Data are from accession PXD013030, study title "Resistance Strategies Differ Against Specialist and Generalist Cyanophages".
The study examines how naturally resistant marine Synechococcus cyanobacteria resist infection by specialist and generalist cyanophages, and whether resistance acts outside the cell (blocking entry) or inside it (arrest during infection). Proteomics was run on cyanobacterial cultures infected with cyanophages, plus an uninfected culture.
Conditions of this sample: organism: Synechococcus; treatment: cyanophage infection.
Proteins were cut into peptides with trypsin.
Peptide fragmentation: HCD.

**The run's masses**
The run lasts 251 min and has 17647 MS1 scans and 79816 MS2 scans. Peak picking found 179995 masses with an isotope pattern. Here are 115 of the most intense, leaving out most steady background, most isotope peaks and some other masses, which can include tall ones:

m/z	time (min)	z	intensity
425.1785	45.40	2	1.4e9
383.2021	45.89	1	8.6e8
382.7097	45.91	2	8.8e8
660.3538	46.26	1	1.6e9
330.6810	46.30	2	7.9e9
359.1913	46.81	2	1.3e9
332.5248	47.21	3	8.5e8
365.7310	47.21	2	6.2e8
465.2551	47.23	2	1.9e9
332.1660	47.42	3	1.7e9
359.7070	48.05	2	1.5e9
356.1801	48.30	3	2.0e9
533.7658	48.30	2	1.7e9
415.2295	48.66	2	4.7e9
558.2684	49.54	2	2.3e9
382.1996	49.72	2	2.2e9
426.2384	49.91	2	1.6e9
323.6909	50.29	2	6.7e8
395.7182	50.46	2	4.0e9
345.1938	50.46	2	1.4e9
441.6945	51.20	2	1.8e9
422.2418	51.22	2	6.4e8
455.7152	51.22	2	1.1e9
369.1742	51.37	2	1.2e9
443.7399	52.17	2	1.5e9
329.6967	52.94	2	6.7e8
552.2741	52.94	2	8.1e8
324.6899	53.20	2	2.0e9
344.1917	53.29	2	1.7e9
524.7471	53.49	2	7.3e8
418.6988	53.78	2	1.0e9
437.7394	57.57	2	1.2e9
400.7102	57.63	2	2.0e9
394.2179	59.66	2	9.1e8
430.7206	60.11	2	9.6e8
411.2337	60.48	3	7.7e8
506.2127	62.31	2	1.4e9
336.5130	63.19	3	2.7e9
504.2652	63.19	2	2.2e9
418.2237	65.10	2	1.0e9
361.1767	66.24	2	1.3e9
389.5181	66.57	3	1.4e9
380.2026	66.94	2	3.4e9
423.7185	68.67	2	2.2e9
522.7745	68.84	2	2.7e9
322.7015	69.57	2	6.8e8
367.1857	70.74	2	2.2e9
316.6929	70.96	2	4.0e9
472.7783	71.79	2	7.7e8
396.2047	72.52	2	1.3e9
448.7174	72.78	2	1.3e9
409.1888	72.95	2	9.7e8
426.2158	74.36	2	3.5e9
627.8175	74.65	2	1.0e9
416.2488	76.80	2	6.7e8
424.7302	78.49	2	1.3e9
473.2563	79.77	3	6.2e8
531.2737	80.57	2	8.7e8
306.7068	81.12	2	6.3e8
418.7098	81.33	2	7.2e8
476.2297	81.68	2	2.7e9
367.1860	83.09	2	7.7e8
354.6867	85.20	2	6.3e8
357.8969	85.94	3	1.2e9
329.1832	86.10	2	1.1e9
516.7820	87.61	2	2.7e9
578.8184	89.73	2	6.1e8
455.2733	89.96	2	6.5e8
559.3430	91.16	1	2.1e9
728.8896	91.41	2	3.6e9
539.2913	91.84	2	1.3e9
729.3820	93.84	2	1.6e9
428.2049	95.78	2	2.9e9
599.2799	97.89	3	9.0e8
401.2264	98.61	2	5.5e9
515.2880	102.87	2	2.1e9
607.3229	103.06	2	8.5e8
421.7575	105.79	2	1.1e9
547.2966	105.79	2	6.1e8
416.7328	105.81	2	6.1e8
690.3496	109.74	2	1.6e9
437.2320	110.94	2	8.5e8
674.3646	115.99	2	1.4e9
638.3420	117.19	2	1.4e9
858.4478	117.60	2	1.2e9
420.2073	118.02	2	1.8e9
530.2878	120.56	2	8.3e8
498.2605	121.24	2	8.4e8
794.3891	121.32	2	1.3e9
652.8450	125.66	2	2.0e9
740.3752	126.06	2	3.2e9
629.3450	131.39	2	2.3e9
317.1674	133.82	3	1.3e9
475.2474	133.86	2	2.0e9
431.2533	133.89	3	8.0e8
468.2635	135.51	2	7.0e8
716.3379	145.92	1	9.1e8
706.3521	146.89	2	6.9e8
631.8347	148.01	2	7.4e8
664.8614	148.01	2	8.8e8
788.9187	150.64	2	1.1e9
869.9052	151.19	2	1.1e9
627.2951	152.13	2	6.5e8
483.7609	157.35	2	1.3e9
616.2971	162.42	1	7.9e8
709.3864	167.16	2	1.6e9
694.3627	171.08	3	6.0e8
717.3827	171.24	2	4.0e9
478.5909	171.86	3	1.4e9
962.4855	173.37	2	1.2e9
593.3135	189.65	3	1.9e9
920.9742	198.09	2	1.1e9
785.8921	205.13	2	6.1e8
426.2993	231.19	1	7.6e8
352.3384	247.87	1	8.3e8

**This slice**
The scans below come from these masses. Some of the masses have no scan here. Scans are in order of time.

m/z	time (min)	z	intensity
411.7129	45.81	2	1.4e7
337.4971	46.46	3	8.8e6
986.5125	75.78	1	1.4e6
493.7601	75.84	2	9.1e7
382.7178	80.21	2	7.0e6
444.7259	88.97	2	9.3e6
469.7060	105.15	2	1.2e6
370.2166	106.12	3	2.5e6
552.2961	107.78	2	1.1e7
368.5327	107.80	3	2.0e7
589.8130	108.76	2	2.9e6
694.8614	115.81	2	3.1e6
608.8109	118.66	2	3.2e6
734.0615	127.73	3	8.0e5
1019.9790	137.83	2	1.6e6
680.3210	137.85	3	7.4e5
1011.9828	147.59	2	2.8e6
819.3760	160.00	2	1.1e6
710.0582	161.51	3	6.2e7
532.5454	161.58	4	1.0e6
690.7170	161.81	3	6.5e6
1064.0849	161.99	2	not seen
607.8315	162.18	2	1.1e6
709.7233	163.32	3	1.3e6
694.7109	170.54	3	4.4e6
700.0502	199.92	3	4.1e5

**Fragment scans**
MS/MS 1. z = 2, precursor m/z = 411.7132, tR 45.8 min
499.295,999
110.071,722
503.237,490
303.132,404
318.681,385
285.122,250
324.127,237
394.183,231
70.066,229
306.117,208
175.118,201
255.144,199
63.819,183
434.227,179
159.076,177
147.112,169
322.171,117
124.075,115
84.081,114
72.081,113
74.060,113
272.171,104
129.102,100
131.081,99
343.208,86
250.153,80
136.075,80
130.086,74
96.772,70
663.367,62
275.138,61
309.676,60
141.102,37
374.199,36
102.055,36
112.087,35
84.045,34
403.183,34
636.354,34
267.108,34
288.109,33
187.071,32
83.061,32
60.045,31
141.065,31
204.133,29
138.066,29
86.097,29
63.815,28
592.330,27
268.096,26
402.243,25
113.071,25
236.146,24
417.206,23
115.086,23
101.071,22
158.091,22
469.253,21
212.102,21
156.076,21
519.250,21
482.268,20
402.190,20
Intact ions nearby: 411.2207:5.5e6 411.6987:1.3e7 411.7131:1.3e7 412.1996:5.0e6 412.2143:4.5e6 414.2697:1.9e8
Interpreted peaks:
y1 +R	175.118
y3 +QV	402.243
y4 +P	499.295
y4++	250.153
y5 +H	636.354
y5++	318.681
b2 +GE	187.071
b3 +H	324.127
y1-NH3	158.091
y4-NH3	482.268
y6-H2O++	374.199
b3-H2O	306.117
a2	159.076
internal-EH	267.108
Imm-P	70.066
Imm-V	72.081
Imm-E-H2O	84.045
Imm-Q	101.071
Imm-E	102.055
Imm-H	110.071
Imm-R-NH3	112.087
Top hit: GEHPQVR, 0.85

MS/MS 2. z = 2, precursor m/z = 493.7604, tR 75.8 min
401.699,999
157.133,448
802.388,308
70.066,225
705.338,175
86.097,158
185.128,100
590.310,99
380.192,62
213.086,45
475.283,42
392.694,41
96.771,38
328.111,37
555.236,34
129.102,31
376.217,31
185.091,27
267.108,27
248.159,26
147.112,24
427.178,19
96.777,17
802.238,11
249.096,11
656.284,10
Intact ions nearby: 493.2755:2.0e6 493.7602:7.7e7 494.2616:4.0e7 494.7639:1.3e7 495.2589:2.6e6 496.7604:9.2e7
Interpreted peaks:
y1 +K	147.112
y2 +T	248.159
y3 +Q	376.217
y4 +V	475.283
y5 +D	590.310
y6 +D	705.338
y7 +P	802.388
y7++	401.699
b2 +AI	185.128
y1-H2O	129.102
y7-H2O++	392.694
a2	157.133
internal-PD-CO	185.091
internal-PD	213.086
internal-PDD	328.111
internal-PDDV	427.178
internal-PDDVQ	555.236
internal-PDDVQT	656.284
Imm-P	70.066
Imm-L/I	86.097
Top hit: AIPDDVQTK, 0.99

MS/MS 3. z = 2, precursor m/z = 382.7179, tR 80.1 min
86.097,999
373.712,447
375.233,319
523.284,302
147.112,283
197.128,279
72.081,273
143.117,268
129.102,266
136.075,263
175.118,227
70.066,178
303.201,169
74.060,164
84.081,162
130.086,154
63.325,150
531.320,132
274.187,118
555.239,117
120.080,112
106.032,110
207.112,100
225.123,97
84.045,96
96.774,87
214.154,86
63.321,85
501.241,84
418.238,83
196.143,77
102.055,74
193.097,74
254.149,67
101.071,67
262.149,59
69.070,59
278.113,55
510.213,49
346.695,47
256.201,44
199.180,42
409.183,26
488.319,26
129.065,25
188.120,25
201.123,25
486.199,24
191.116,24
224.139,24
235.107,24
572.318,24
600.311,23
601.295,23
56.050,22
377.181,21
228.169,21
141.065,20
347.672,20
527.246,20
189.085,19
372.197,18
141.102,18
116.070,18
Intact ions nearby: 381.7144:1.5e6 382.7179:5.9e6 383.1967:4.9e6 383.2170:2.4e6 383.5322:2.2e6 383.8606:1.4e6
Interpreted peaks:
y1 +K	147.112
y3 +GV	303.201
y5 +GY	523.284
y5++	262.149
y1-H2O	129.102
y1-NH3	130.086
y2-H2O	228.169
b2-H2O	224.139
b2-NH3	225.123
b5-H2O	501.241
b6-H2O	600.311
b6-NH3	601.295
a1	101.071
a2	214.154
prec-H2O++	373.712
internal-GYG	278.113
internal-GYGV	377.181
Imm-V	72.081
Imm-Q-NH3	84.045
Imm-K-NH3	84.081
Imm-L/I	86.097
Imm-Y	136.075
Top hit: QLGYGVK, 0.90

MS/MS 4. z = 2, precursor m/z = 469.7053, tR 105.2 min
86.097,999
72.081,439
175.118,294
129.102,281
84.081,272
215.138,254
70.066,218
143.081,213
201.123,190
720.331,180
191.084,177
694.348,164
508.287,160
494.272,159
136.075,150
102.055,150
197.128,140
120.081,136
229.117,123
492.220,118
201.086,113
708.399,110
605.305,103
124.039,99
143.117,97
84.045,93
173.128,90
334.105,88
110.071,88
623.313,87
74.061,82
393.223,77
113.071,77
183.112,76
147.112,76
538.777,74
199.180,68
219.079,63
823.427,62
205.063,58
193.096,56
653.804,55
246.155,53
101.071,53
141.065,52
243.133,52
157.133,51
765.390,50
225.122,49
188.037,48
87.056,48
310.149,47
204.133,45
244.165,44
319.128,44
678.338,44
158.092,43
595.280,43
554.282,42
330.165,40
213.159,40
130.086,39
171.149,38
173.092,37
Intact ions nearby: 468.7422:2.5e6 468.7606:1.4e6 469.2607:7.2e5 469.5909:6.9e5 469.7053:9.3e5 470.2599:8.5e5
Interpreted peaks:
y1 +R	175.118
y4 +AMD	492.220
y5 +I	605.305
y6 +D	720.331
b2 +SM	219.079
b3 +D	334.105
y1-NH3	158.092
a2	191.084
Imm-L/I	86.097
Top hit: SMDIAMDR, 0.60

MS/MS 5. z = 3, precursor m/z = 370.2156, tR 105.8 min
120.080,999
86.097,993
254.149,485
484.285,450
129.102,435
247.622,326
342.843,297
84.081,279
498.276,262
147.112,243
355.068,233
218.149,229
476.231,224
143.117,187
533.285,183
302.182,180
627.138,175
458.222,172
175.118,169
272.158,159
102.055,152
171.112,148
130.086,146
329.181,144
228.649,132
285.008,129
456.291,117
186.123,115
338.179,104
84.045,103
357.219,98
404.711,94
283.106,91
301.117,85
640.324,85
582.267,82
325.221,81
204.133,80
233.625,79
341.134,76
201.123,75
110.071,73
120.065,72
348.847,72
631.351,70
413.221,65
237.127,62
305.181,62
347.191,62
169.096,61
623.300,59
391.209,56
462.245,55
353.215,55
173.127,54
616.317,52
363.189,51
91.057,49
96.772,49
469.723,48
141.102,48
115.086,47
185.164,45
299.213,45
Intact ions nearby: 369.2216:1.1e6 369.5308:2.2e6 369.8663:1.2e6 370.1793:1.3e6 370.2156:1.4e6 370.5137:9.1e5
Interpreted peaks:
y1 +K	147.112
y2 +G	204.133
y3 +T	305.181
y6 +TSF	640.324
y9++ +NLK	498.276
y1-H2O	129.102
y1-NH3	130.086
y2-H2O	186.123
y6-NH3	623.300
Imm-K-NH3	84.081
Imm-L/I	86.097
Imm-F	120.080
Top hit: LNLKTSFTGK, 0.99
Further peaks fit a co-eluting peptide: VRDLFEEAK, charge 3, m/z 369.53; its peaks: y2 218.149, y3 347.191, y4 476.231, b4 484.285, b5 631.351

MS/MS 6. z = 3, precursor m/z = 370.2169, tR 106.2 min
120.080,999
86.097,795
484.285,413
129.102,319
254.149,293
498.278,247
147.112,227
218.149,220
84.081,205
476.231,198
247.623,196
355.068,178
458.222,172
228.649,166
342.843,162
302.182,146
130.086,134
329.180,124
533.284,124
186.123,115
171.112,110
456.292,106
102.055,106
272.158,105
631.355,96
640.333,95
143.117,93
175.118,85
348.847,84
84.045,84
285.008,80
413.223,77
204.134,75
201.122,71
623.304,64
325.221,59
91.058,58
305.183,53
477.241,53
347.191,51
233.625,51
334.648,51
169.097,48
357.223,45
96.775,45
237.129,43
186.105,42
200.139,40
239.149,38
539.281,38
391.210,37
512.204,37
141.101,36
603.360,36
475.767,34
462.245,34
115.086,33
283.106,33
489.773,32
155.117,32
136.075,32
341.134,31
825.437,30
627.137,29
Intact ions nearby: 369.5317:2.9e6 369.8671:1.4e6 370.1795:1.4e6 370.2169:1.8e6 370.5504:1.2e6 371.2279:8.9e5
The same precursor as scan 5 and at about the same time. The peaks in common include that scan's y1, y2, y3, y6 and y9++.
Interpreted peaks:
y1 +K	147.112
y2 +G	204.134
y3 +T	305.183
y5 +SF	539.281
y6 +T	640.333
y9++ +NLK	498.278
y1-H2O	129.102
y1-NH3	130.086
y2-H2O	186.123
y6-NH3	623.304
a2	200.139
Imm-K-NH3	84.081
Imm-L/I	86.097
Imm-F	120.080
Top hit: LNLKTSFTGK, 0.99
Further peaks fit a co-eluting peptide: VRDLFEEAK, charge 3, m/z 369.53; its peaks: y2 218.149, y3 347.191, y4 476.231, b4 484.285, b5 631.355

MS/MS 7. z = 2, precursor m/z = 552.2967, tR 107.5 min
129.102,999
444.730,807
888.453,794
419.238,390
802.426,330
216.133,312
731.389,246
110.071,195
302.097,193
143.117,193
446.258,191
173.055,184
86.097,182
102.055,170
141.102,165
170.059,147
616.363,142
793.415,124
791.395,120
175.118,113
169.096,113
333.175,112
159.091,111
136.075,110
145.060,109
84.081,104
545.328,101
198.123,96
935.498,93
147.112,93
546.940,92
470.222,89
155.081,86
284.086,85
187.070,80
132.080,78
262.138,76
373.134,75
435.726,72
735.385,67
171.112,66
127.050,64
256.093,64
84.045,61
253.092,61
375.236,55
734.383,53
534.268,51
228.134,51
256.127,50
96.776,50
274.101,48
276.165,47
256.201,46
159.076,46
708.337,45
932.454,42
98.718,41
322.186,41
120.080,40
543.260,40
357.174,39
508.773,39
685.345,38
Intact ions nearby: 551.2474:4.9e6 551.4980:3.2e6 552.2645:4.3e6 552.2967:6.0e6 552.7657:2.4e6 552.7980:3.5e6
Interpreted peaks:
y1 +R	175.118
y2 +F	322.186
y3 +P	419.238
y4 +D	534.268
y6 +SI	734.383
y7 +G	791.395
y8 +P	888.453
y8++	444.730
y9++ +K	508.773
b2 +SK	216.133
b7	685.345
y8-H2O++	435.726
b2-H2O	198.123
internal-PGSID	470.222
Imm-K-NH3	84.081
Imm-L/I	86.097
Imm-F	120.080
Top hit: SKPGSIDPFR, 0.99

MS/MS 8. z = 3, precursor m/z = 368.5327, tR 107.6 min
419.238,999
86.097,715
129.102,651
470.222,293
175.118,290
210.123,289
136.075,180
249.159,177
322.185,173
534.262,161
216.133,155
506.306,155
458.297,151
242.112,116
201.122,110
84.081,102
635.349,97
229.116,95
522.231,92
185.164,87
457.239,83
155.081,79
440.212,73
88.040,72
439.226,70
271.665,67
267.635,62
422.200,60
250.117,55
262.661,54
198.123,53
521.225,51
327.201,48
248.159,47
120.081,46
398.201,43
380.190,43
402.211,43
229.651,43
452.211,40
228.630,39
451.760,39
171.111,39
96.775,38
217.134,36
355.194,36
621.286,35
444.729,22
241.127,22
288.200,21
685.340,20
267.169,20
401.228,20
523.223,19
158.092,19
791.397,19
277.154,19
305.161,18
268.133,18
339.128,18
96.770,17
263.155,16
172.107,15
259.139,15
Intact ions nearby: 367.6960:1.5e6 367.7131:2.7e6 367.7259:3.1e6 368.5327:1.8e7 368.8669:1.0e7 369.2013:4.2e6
Same neutral mass as scan 7, at another charge and at about the same time. Recurring here: that scan's b2, y1, y2, y3, y4, y7 and y8++.
Interpreted peaks:
y1 +R	175.118
y2 +F	322.185
y3 +P	419.238
y3++	210.123
y4 +D	534.262
y4++	267.635
y7 +GSI	791.397
y8++ +P	444.729
b2 +SK	216.133
b5 +PGS	457.239
y1-NH3	158.092
y2-NH3	305.161
y3-H2O	401.228
y3-NH3	402.211
b2-H2O	198.123
b5-H2O	439.226
b5-NH3	440.212
b6-NH3++	277.154
internal-PG	155.081
internal-SI	201.122
internal-ID	229.116
internal-PGS	242.112
internal-PGSI	355.194
internal-PGSID	470.222
Imm-K-NH3	84.081
Imm-L/I	86.097
Imm-D	88.040
Imm-F	120.081
Top hit: SKPGSIDPFR, 0.98

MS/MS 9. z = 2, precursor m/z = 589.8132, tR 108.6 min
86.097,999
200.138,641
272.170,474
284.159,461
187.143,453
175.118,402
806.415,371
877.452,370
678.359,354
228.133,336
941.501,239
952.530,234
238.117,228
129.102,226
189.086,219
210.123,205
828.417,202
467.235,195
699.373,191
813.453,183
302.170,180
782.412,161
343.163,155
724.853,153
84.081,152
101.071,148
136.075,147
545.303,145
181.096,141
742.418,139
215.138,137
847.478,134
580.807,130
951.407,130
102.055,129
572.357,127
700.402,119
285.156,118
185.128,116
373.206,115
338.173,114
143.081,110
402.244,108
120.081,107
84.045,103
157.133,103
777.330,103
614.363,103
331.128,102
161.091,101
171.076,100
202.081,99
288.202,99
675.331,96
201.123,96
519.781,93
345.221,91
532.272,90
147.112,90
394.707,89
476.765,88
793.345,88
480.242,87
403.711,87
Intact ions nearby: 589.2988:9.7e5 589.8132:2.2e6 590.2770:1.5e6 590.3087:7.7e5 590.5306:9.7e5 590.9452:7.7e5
Interpreted peaks:
y1 +R	175.118
y2 +L	288.202
y6	678.359
y7 +Q	806.415
y7++	403.711
y8 +A	877.452
b2 +ST	189.086
b3 +L	302.170
b4 +A	373.206
y6-CH4SO	614.363
y7-CH4SO	742.418
y7-H2O++	394.707
y8-CH4SO	813.453
b2-H2O	171.076
b3-H2O	284.159
a2	161.091
prec-H2O++	580.807
Imm-Q-NH3	84.045
Imm-L/I	86.097
Imm-Q	101.071
Top hit: STLAQTM[Oxidation]AALR, 0.99

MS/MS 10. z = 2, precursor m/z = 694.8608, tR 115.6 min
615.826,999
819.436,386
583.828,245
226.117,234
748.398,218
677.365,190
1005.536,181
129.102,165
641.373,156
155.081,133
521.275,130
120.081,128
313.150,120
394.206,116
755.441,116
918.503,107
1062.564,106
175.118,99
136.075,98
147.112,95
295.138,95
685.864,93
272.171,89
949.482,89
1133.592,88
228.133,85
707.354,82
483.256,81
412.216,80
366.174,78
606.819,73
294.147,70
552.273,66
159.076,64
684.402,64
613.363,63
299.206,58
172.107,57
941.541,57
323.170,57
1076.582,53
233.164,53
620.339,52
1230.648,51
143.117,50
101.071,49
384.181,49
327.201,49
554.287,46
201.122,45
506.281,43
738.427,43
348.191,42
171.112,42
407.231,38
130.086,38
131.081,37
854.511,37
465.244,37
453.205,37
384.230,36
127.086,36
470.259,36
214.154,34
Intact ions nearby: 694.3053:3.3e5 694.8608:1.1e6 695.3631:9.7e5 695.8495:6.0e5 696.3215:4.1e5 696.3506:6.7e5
Interpreted peaks:
y1 +K	147.112
y2 +M[Oxidation]	294.147
y3 +L	407.231
y4 +N	521.275
y5 +V	620.339
y6 +G	677.365
y7 +A	748.398
y8 +A	819.436
y9 +V	918.503
y10 +S	1005.536
y11 +A	1076.582
y12 +G	1133.592
y13 +P	1230.648
y13++	615.826
b2 +GT	159.076
b4 +PG	313.150
y1-H2O	129.102
y1-NH3	130.086
y6-CH4SO	613.363
y7-CH4SO	684.402
y8-CH4SO	755.441
y9-CH4SO	854.511
y10-CH4SO	941.541
y13-CH4SO++	583.828
y13-H2O++	606.819
b4-H2O	295.138
b5-H2O	366.174
b6-H2O	453.205
b7-H2O	552.273
a2	131.081
a3	228.133
internal-PG-CO	127.086
internal-VA-CO	143.117
internal-PG	155.081
internal-VA	171.112
internal-PGA	226.117
internal-VNL	327.201
internal-PGASV	412.216
internal-PGASVA	483.256
Top hit: GTPGASVAAGVNLM[Oxidation]K, 0.99

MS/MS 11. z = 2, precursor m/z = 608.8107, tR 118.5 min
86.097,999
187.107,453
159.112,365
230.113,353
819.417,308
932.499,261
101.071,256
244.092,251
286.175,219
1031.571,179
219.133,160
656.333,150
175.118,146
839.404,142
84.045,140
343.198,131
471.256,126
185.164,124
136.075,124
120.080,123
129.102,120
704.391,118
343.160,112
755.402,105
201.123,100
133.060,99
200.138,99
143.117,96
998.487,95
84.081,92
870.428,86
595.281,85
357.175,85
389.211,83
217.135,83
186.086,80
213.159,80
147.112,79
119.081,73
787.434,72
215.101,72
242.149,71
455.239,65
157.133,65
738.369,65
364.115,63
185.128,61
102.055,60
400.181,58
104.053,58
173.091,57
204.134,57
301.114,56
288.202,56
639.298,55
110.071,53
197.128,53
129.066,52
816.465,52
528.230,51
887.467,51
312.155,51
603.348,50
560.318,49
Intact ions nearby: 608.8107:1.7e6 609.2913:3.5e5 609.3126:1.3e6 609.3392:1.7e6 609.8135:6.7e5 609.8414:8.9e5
Interpreted peaks:
y2 +LS	219.133
b2 +TQ	230.113
b3 +L	343.198
b4 +Q	471.256
b6 +GQ	656.333
b7 +V	755.402
b8 +D	870.428
b9 +Q	998.487
y2-H2O	201.123
b7-NH3	738.369
internal-QVD	343.160
internal-DQL	357.175
internal-GQVD	400.181
Imm-Q-NH3	84.045
Imm-L/I	86.097
Imm-Q	101.071
Top hit: TQLQGQVDQLS, 0.99

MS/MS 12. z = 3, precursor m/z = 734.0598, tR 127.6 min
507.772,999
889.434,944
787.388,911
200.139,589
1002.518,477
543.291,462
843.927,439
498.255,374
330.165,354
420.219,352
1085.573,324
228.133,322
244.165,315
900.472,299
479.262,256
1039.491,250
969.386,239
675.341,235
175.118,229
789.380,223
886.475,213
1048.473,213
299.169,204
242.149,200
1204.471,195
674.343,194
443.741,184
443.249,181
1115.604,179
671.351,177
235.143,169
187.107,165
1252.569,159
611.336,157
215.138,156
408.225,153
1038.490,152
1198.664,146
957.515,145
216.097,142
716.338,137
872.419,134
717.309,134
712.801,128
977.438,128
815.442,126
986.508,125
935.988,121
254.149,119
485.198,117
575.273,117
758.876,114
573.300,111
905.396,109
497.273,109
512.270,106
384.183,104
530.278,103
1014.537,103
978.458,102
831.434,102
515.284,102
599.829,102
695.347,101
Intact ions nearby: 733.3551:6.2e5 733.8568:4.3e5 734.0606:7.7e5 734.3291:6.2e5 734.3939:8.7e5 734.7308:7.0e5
Interpreted peaks: -
Top hit: unknown

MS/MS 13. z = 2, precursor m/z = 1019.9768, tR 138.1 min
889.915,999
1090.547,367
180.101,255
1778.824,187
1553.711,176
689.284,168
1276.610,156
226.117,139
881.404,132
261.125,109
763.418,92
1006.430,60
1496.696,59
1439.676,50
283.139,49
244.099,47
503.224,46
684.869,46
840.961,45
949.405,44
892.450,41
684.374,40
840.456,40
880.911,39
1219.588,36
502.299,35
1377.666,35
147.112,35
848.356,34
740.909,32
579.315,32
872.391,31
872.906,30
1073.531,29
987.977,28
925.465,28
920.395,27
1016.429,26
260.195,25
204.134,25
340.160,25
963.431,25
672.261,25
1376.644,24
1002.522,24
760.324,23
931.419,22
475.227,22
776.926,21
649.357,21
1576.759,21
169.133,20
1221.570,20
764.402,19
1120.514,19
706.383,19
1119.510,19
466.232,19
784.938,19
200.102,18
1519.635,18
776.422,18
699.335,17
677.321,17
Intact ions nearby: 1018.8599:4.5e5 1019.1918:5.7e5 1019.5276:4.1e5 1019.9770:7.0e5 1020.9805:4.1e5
Interpreted peaks:
y1 +K	147.112
y2 +I	260.195
y4 +NQ	502.299
y5 +F	649.357
y6 +G	706.383
y8 +EG	892.450
y10 +PT	1090.547
y11 +E	1219.588
y12 +G	1276.610
y13 +Y	1439.676
y14 +G	1496.696
y15 +G	1553.711
y17 +PQ	1778.824
y17++	889.915
y18++ +M[Oxidation]	963.431
b2 +LM[Oxidation]	261.125
b9	949.405
y10-NH3	1073.531
y17-H2O++	880.911
y17-NH3++	881.404
b15-H2O	1519.635
prec-CH4SO++	987.977
internal-PQ	226.117
internal-PQG	283.139
internal-PQGG	340.160
internal-PQGGY	503.224
Top hit: LM[Oxidation]PQGGYGEPTEGGFNQIK, 0.99

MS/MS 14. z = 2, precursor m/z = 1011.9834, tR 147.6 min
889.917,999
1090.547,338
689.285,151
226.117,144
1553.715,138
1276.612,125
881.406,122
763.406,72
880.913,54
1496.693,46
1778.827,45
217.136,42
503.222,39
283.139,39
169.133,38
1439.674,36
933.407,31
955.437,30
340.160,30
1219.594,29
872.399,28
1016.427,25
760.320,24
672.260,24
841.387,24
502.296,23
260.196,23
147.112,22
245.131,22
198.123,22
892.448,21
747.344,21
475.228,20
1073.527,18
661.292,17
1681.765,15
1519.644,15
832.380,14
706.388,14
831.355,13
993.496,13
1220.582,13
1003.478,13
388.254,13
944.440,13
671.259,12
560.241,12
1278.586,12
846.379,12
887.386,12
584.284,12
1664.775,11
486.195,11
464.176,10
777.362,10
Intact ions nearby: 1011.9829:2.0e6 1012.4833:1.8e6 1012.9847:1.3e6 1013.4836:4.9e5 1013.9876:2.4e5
Against scan 13, this peptide measures about 15.99 Da lighter. Shared peaks include that scan's y10, y11, y12, y13, y14, y15, y17 and y17++. Moved by the same mass, divided by the ion's charge: that scan's b2 to 245.131, b9 to 933.407, y18++ to 955.437.
Interpreted peaks:
y1 +K	147.112
y2 +I	260.196
y3 +Q	388.254
y4 +N	502.296
y6 +GF	706.388
y7 +G	763.406
y8 +E	892.448
y9 +T	993.496
y10 +P	1090.547
y11 +E	1219.594
y12 +G	1276.612
y13 +Y	1439.674
y14 +G	1496.693
y15 +G	1553.715
y15++	777.362
y16 +Q	1681.765
y16++	841.387
y17 +P	1778.827
y17++	889.917
y18++ +M	955.437
b2 +LM	245.131
b6	584.284
b7 +Y	747.344
b9 +GE	933.407
y10-NH3	1073.527
y16-H2O++	832.380
y17-H2O++	880.913
y17-NH3++	881.406
a2	217.136
internal-PQ-CO	198.123
internal-PQ	226.117
internal-PQG	283.139
internal-PQGG	340.160
internal-PQGGY	503.222
internal-PQGGYG	560.241
Top hit: LMPQGGYGEPTEGGFNQIK, 0.99

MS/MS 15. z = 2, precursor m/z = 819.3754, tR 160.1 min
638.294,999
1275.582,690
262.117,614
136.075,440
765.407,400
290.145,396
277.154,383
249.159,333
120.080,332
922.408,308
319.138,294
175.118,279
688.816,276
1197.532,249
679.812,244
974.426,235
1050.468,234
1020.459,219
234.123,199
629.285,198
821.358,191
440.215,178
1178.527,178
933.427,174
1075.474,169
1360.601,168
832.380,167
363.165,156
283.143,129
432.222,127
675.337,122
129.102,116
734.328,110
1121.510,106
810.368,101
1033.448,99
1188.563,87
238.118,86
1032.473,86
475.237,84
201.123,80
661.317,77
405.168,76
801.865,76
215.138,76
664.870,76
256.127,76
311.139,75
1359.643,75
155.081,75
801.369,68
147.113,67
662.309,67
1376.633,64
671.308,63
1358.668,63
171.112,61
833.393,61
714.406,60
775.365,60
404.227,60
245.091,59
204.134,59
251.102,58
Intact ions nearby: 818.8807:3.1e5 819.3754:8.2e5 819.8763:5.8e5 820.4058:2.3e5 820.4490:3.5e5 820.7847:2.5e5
Interpreted peaks:
y1 +R	175.118
y3 +NW	475.237
y4 +W	661.317
y5 +N	775.365
y6 +G	832.380
y7 +T	933.427
y8 +S	1020.459
y9 +T	1121.510
y10 +G	1178.527
y11 +P	1275.582
y11++	638.294
y12 +T	1376.633
y12++	688.816
b2 +FN	262.117
b3 +T	363.165
y11-H2O++	629.285
y12-H2O++	679.812
b2-NH3	245.091
a2	234.123
prec-H2O++	810.368
internal-PG	155.081
internal-TPG-H2O	238.118
internal-TPG	256.127
Imm-F	120.080
Top hit: FNTPGTSTGNWNWR, 0.99

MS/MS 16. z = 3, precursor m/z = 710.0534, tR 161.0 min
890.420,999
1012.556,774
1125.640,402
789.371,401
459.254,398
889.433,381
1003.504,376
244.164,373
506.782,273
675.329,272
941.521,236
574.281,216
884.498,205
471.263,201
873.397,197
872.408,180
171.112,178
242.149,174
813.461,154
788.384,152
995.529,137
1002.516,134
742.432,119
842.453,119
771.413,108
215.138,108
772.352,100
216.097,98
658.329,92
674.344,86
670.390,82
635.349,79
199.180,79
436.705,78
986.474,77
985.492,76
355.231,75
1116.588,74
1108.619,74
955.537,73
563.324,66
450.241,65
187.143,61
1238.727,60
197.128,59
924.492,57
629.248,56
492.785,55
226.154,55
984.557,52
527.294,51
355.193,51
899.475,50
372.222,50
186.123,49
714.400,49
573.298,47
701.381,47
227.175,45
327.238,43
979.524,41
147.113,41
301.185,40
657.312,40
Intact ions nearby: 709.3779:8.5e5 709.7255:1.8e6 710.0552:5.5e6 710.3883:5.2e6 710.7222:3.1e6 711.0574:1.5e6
Interpreted peaks: -
Top hit: not identified

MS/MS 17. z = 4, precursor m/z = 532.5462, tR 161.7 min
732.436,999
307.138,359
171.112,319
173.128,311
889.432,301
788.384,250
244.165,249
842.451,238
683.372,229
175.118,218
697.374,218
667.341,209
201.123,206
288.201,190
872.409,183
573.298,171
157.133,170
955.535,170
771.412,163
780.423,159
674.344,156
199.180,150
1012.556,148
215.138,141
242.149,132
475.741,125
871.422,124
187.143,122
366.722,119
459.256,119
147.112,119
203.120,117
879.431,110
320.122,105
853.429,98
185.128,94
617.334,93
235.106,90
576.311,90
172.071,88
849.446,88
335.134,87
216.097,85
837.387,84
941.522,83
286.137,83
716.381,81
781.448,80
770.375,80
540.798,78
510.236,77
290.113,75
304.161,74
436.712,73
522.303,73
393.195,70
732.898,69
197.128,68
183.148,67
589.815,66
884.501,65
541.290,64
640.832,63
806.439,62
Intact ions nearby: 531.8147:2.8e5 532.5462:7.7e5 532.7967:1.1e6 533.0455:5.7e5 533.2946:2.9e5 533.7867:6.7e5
Interpreted peaks:
y1 +K	147.112
y2 +P	244.165
y4 +SQ	459.256
y5 +N	573.298
y6 +T	674.344
y7 +N	788.384
y8 +T	889.432
b2 +AV	171.112
b3 +A	242.149
b9	884.501
b10 +G	941.522
b11 +A	1012.556
y7-H2O	770.375
y8-H2O	871.422
y8-NH3	872.409
y8-NH3++	436.712
Top hit: AVAIMK[Carbamidomethyl]AAAGALITNTNSQPK, 0.60; AVAIM[Carbamidomethyl]KAAAGALITNTNSQPK, 0.10

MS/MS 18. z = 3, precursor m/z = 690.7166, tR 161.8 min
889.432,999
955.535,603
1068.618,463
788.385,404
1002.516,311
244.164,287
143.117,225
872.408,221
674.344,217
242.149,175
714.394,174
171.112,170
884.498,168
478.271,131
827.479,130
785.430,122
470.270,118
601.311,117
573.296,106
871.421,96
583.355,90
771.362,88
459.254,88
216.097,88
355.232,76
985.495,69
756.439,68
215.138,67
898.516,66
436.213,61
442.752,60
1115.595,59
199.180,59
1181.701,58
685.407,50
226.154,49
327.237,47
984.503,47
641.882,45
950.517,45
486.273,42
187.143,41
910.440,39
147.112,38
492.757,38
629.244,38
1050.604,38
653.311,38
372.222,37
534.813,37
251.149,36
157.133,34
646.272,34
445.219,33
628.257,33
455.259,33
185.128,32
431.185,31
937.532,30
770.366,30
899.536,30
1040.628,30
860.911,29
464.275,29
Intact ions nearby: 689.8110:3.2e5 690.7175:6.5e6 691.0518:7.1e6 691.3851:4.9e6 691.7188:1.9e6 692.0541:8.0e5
Interpreted peaks:
y1 +K	147.112
y2 +P	244.164
y3 +Q	372.222
y4 +S	459.254
y5 +N	573.296
y6 +T	674.344
y7 +N	788.385
y8 +T	889.432
y8++	445.219
y9 +I	1002.516
y10 +L	1115.595
y19++	950.517
b2 +AV	171.112
b3 +A	242.149
b4 +I	355.232
b5 +M	486.273
b7 +KA	685.407
b8 +A	756.439
b9 +A	827.479
b10 +G	884.498
b10++	442.752
b11 +A	955.535
b11++	478.271
b12 +L	1068.618
b12++	534.813
b13 +I	1181.701
b14++ +T	641.882
y2-H2O	226.154
y7-NH3	771.362
y8-H2O	871.421
y8-NH3	872.408
y8-H2O++	436.213
y9-H2O	984.503
y9-NH3	985.495
y9-H2O++	492.757
b11-H2O	937.532
b12-H2O	1050.604
a2	143.117
a4	327.237
a12	1040.628
internal-AI-CO	157.133
internal-AI	185.128
internal-IT-CO	187.143
internal-IT	215.138
internal-TN	216.097
internal-TNTN	431.185
Top hit: AVAIMKAAAGALITNTNSQPK, 0.99

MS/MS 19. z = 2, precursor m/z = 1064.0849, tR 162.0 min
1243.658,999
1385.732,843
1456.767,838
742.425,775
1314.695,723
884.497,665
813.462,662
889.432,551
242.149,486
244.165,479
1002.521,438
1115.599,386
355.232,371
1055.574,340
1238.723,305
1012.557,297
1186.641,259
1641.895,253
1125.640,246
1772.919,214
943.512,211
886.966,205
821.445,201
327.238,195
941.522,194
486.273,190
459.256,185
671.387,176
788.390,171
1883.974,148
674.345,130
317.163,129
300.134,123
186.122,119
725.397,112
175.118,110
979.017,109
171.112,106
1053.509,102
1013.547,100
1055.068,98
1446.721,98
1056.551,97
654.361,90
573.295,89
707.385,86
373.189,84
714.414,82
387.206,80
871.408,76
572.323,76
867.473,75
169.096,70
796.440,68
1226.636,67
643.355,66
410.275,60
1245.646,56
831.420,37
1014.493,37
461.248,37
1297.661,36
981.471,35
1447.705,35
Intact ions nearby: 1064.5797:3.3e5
Relative to scan 18, this peptide measures about 57.03 Da heavier. Shared peaks include that scan's y2, y4, y5, y6, y7, y8, y9 and y10. Moved by the same mass: scan 18's b7 to 742.425, b8 to 813.462, b9 to 884.497, b10 to 941.522, b11 to 1012.557.
Interpreted peaks:
y2 +PK	244.165
y4 +SQ	459.256
y5 +N	573.295
y6 +T	674.345
y7 +N	788.390
y8 +T	889.432
y9 +I	1002.521
y10 +L	1115.599
y11 +A	1186.641
y12 +G	1243.658
y13 +A	1314.695
y14 +A	1385.732
y15 +A	1456.767
y16 +K[Carbamidomethyl]	1641.895
y16++	821.445
y17 +M	1772.919
y17++	886.966
y18++ +I	943.512
y19++ +A	979.017
b2 +AV	171.112
b3 +A	242.149
b4 +I	355.232
b5 +M	486.273
b6 +K[Carbamidomethyl]	671.387
b7 +A	742.425
b8 +A	813.462
b9 +A	884.497
b10 +G	941.522
b11 +A	1012.557
b12 +L	1125.640
b13 +I	1238.723
y12-NH3	1226.636
y13-NH3	1297.661
b6-NH3	654.361
b7-NH3	725.397
b8-NH3	796.440
b9-NH3	867.473
a4	327.238
prec-H2O++	1055.068
prec-NH3++	1055.574
internal-MK[Carbamidomethyl]	317.163
Top hit: AVAIMK[Carbamidomethyl]AAAGALITNTNSQPK, 0.90

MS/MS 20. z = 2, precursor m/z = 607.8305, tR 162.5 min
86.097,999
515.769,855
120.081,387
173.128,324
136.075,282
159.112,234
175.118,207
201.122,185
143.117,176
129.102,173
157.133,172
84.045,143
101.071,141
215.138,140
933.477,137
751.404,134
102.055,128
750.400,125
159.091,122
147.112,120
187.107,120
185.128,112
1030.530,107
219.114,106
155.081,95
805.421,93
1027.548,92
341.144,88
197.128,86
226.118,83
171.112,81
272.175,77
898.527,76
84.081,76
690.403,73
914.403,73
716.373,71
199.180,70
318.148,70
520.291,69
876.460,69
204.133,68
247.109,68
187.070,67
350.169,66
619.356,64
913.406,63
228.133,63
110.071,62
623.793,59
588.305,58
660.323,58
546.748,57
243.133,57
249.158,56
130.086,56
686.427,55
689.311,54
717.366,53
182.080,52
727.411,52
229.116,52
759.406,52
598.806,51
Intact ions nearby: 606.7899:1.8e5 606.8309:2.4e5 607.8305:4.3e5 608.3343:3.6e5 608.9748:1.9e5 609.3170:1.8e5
Interpreted peaks:
y1 +R	175.118
y4 +MTL	520.291
y5 +V	619.356
y7 +DA	805.421
y8 +A	876.460
y9 +G	933.477
y10 +P	1030.530
y10++	515.769
b2 +AL	185.128
a2	157.133
internal-PGA	226.118
internal-PGAD	341.144
Imm-L/I	86.097
Top hit: ALPGADAVMTLR, 0.99

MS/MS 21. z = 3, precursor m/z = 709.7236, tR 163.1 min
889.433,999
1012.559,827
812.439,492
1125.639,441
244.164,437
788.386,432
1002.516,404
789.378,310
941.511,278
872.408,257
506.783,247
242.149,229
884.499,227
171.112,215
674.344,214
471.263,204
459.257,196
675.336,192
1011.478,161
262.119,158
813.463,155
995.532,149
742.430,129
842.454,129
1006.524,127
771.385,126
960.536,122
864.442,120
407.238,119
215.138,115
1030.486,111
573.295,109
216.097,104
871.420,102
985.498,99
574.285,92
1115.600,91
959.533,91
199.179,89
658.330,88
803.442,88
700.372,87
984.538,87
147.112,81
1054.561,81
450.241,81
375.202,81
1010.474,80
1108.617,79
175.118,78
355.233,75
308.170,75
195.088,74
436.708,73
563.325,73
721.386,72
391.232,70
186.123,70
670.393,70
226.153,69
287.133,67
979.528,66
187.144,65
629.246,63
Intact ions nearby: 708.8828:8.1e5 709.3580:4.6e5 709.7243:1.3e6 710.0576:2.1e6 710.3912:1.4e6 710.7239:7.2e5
The same neutral mass as scan 19, at another charge. Shared peaks include scan 19's y2, y4, y5, y6, y7, y8, y9 and y10.
Interpreted peaks:
y1 +K	147.112
y2 +P	244.164
y4 +SQ	459.257
y5 +N	573.295
y6 +T	674.344
y7 +N	788.386
y8 +T	889.433
y9 +I	1002.516
y10 +L	1115.600
b2 +AV	171.112
b3 +A	242.149
b4 +I	355.233
b7 +MK[Carbamidomethyl]A	742.430
b8 +A	813.463
b8++	407.238
b9 +A	884.499
b10 +G	941.511
b10++	471.263
b11 +A	1012.559
b11++	506.783
b12 +L	1125.639
b12++	563.325
b14++ +IT	670.393
y2-H2O	226.153
y8-H2O	871.420
y8-NH3	872.408
y8-NH3++	436.708
y9-NH3	985.498
y16-H2O++	812.439
b11-NH3	995.532
b12-NH3	1108.617
internal-IT-CO	187.144
internal-IT	215.138
internal-TN	216.097
Top hit: AVAIMK[Carbamidomethyl]AAAGALITNTNSQPK, 0.60; AVAIM[Carbamidomethyl]KAAAGALITNTNSQPK, 0.15

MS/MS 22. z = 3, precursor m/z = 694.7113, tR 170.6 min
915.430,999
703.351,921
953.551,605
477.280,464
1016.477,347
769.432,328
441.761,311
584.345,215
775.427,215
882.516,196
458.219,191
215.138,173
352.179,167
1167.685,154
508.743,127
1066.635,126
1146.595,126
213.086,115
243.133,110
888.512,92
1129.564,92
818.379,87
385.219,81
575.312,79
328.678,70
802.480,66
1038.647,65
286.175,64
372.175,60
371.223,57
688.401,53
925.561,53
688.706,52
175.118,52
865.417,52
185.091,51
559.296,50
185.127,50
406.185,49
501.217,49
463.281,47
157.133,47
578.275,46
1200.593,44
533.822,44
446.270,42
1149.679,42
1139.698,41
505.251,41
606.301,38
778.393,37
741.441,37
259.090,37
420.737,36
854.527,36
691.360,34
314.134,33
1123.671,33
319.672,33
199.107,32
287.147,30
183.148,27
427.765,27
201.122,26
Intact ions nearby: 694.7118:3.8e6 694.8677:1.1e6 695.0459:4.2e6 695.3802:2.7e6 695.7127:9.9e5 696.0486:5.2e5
Interpreted peaks:
y1 +R	175.118
y3 +AC[Carbamidomethyl]	406.185
y4 +V	505.251
y5 +T	606.301
y6 +P	703.351
y6++	352.179
y7 +D	818.379
y8 +P	915.430
y8++	458.219
y9 +T	1016.477
y9++	508.743
y10 +I	1129.564
y11 +A	1200.593
b5	559.296
b6++ +P	328.678
b7 +I	769.432
b7++	385.219
b8 +L	882.516
b8++	441.761
b9 +A	953.551
b9++	477.280
b10 +I	1066.635
b10++	533.822
b11 +T	1167.685
b11++	584.345
b2-NH3	287.147
b6-H2O++	319.672
b11-H2O	1149.679
a7	741.441
a9	925.561
a10	1038.647
prec-H2O+++	688.706
internal-LA-CO	157.133
internal-SP	185.091
internal-LA	185.127
internal-TP	199.107
internal-TV	201.122
internal-PD	213.086
internal-IT	215.138
internal-AIT	286.175
internal-TPD	314.134
Top hit: FRPASPILAITPDPTVAC[Carbamidomethyl]R, 0.99
Further peaks fit a co-eluting peptide: LLHPELVIDDASSLSDTQK, charge 3, m/z 694.36; its peaks: y5 578.275, y6 691.360, y7 778.393, b7 802.480, y8 865.417

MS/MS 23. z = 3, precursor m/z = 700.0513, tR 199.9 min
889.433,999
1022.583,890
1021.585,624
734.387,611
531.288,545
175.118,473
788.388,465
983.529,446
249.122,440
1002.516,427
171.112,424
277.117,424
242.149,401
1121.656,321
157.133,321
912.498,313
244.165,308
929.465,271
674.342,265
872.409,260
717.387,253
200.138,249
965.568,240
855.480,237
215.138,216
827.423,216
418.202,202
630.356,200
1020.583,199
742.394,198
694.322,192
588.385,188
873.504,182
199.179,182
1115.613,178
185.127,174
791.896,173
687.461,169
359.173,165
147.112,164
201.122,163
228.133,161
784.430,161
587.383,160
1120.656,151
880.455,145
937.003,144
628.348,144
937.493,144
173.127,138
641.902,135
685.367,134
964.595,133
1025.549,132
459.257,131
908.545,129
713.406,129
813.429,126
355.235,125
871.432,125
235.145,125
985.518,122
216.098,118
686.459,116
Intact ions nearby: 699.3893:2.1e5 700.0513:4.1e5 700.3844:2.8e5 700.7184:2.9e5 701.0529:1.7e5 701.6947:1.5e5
Against scan 18, the neutral mass is about 28.00 Da heavier. Recurring here: scan 18's y1, y2, y4, y6, y7, y8, y9 and y10. Moved by the same mass: scan 18's b7 to 713.406, b8 to 784.430, b9 to 855.480, b10 to 912.498, b11 to 983.529.
Interpreted peaks:
y1 +K	147.112
y2 +P	244.165
y4 +SQ	459.257
y6 +TN	674.342
y7 +N	788.388
y8 +T	889.433
y9 +I	1002.516
y10 +L	1115.613
b2 +AV	171.112
b3 +A	242.149
b4 +I	355.235
b7 +MK[Formyl]A	713.406
b8 +A	784.430
b9 +A	855.480
b10 +G	912.498
b11 +A	983.529
y8-H2O	871.432
y8-NH3	872.409
internal-MK[Formyl]A	359.173
Top hit: AVAIMK[Formyl]AAAGALITNTNSQPK, 0.85

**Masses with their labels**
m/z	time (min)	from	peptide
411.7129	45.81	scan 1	GEHPQVR
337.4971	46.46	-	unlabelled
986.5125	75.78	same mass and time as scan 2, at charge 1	AIPDDVQTK
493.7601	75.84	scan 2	AIPDDVQTK
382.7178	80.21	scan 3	QLGYGVK
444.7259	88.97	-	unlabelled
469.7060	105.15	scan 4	SMDIAMDR (uncertain)
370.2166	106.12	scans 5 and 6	LNLKTSFTGK
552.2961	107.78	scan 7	SKPGSIDPFR
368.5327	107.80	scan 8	SKPGSIDPFR
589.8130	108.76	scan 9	STLAQTM[Oxidation]AALR
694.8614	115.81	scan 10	GTPGASVAAGVNLM[Oxidation]K
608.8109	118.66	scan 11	TQLQGQVDQLS
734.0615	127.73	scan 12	unlabelled
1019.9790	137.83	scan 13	LM[Oxidation]PQGGYGEPTEGGFNQIK
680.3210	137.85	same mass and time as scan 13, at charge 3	LM[Oxidation]PQGGYGEPTEGGFNQIK
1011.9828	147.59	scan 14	LMPQGGYGEPTEGGFNQIK
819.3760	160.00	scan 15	FNTPGTSTGNWNWR
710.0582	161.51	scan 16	unlabelled
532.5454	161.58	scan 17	AVAIMK[Carbamidomethyl]AAAGALITNTNSQPK (uncertain)
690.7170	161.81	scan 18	AVAIMKAAAGALITNTNSQPK
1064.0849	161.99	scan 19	AVAIMK[Carbamidomethyl]AAAGALITNTNSQPK
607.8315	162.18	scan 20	ALPGADAVMTLR
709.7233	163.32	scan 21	AVAIMK[Carbamidomethyl]AAAGALITNTNSQPK (uncertain)
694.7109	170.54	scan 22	FRPASPILAITPDPTVAC[Carbamidomethyl]R
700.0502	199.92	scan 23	AVAIMK[Formyl]AAAGALITNTNSQPK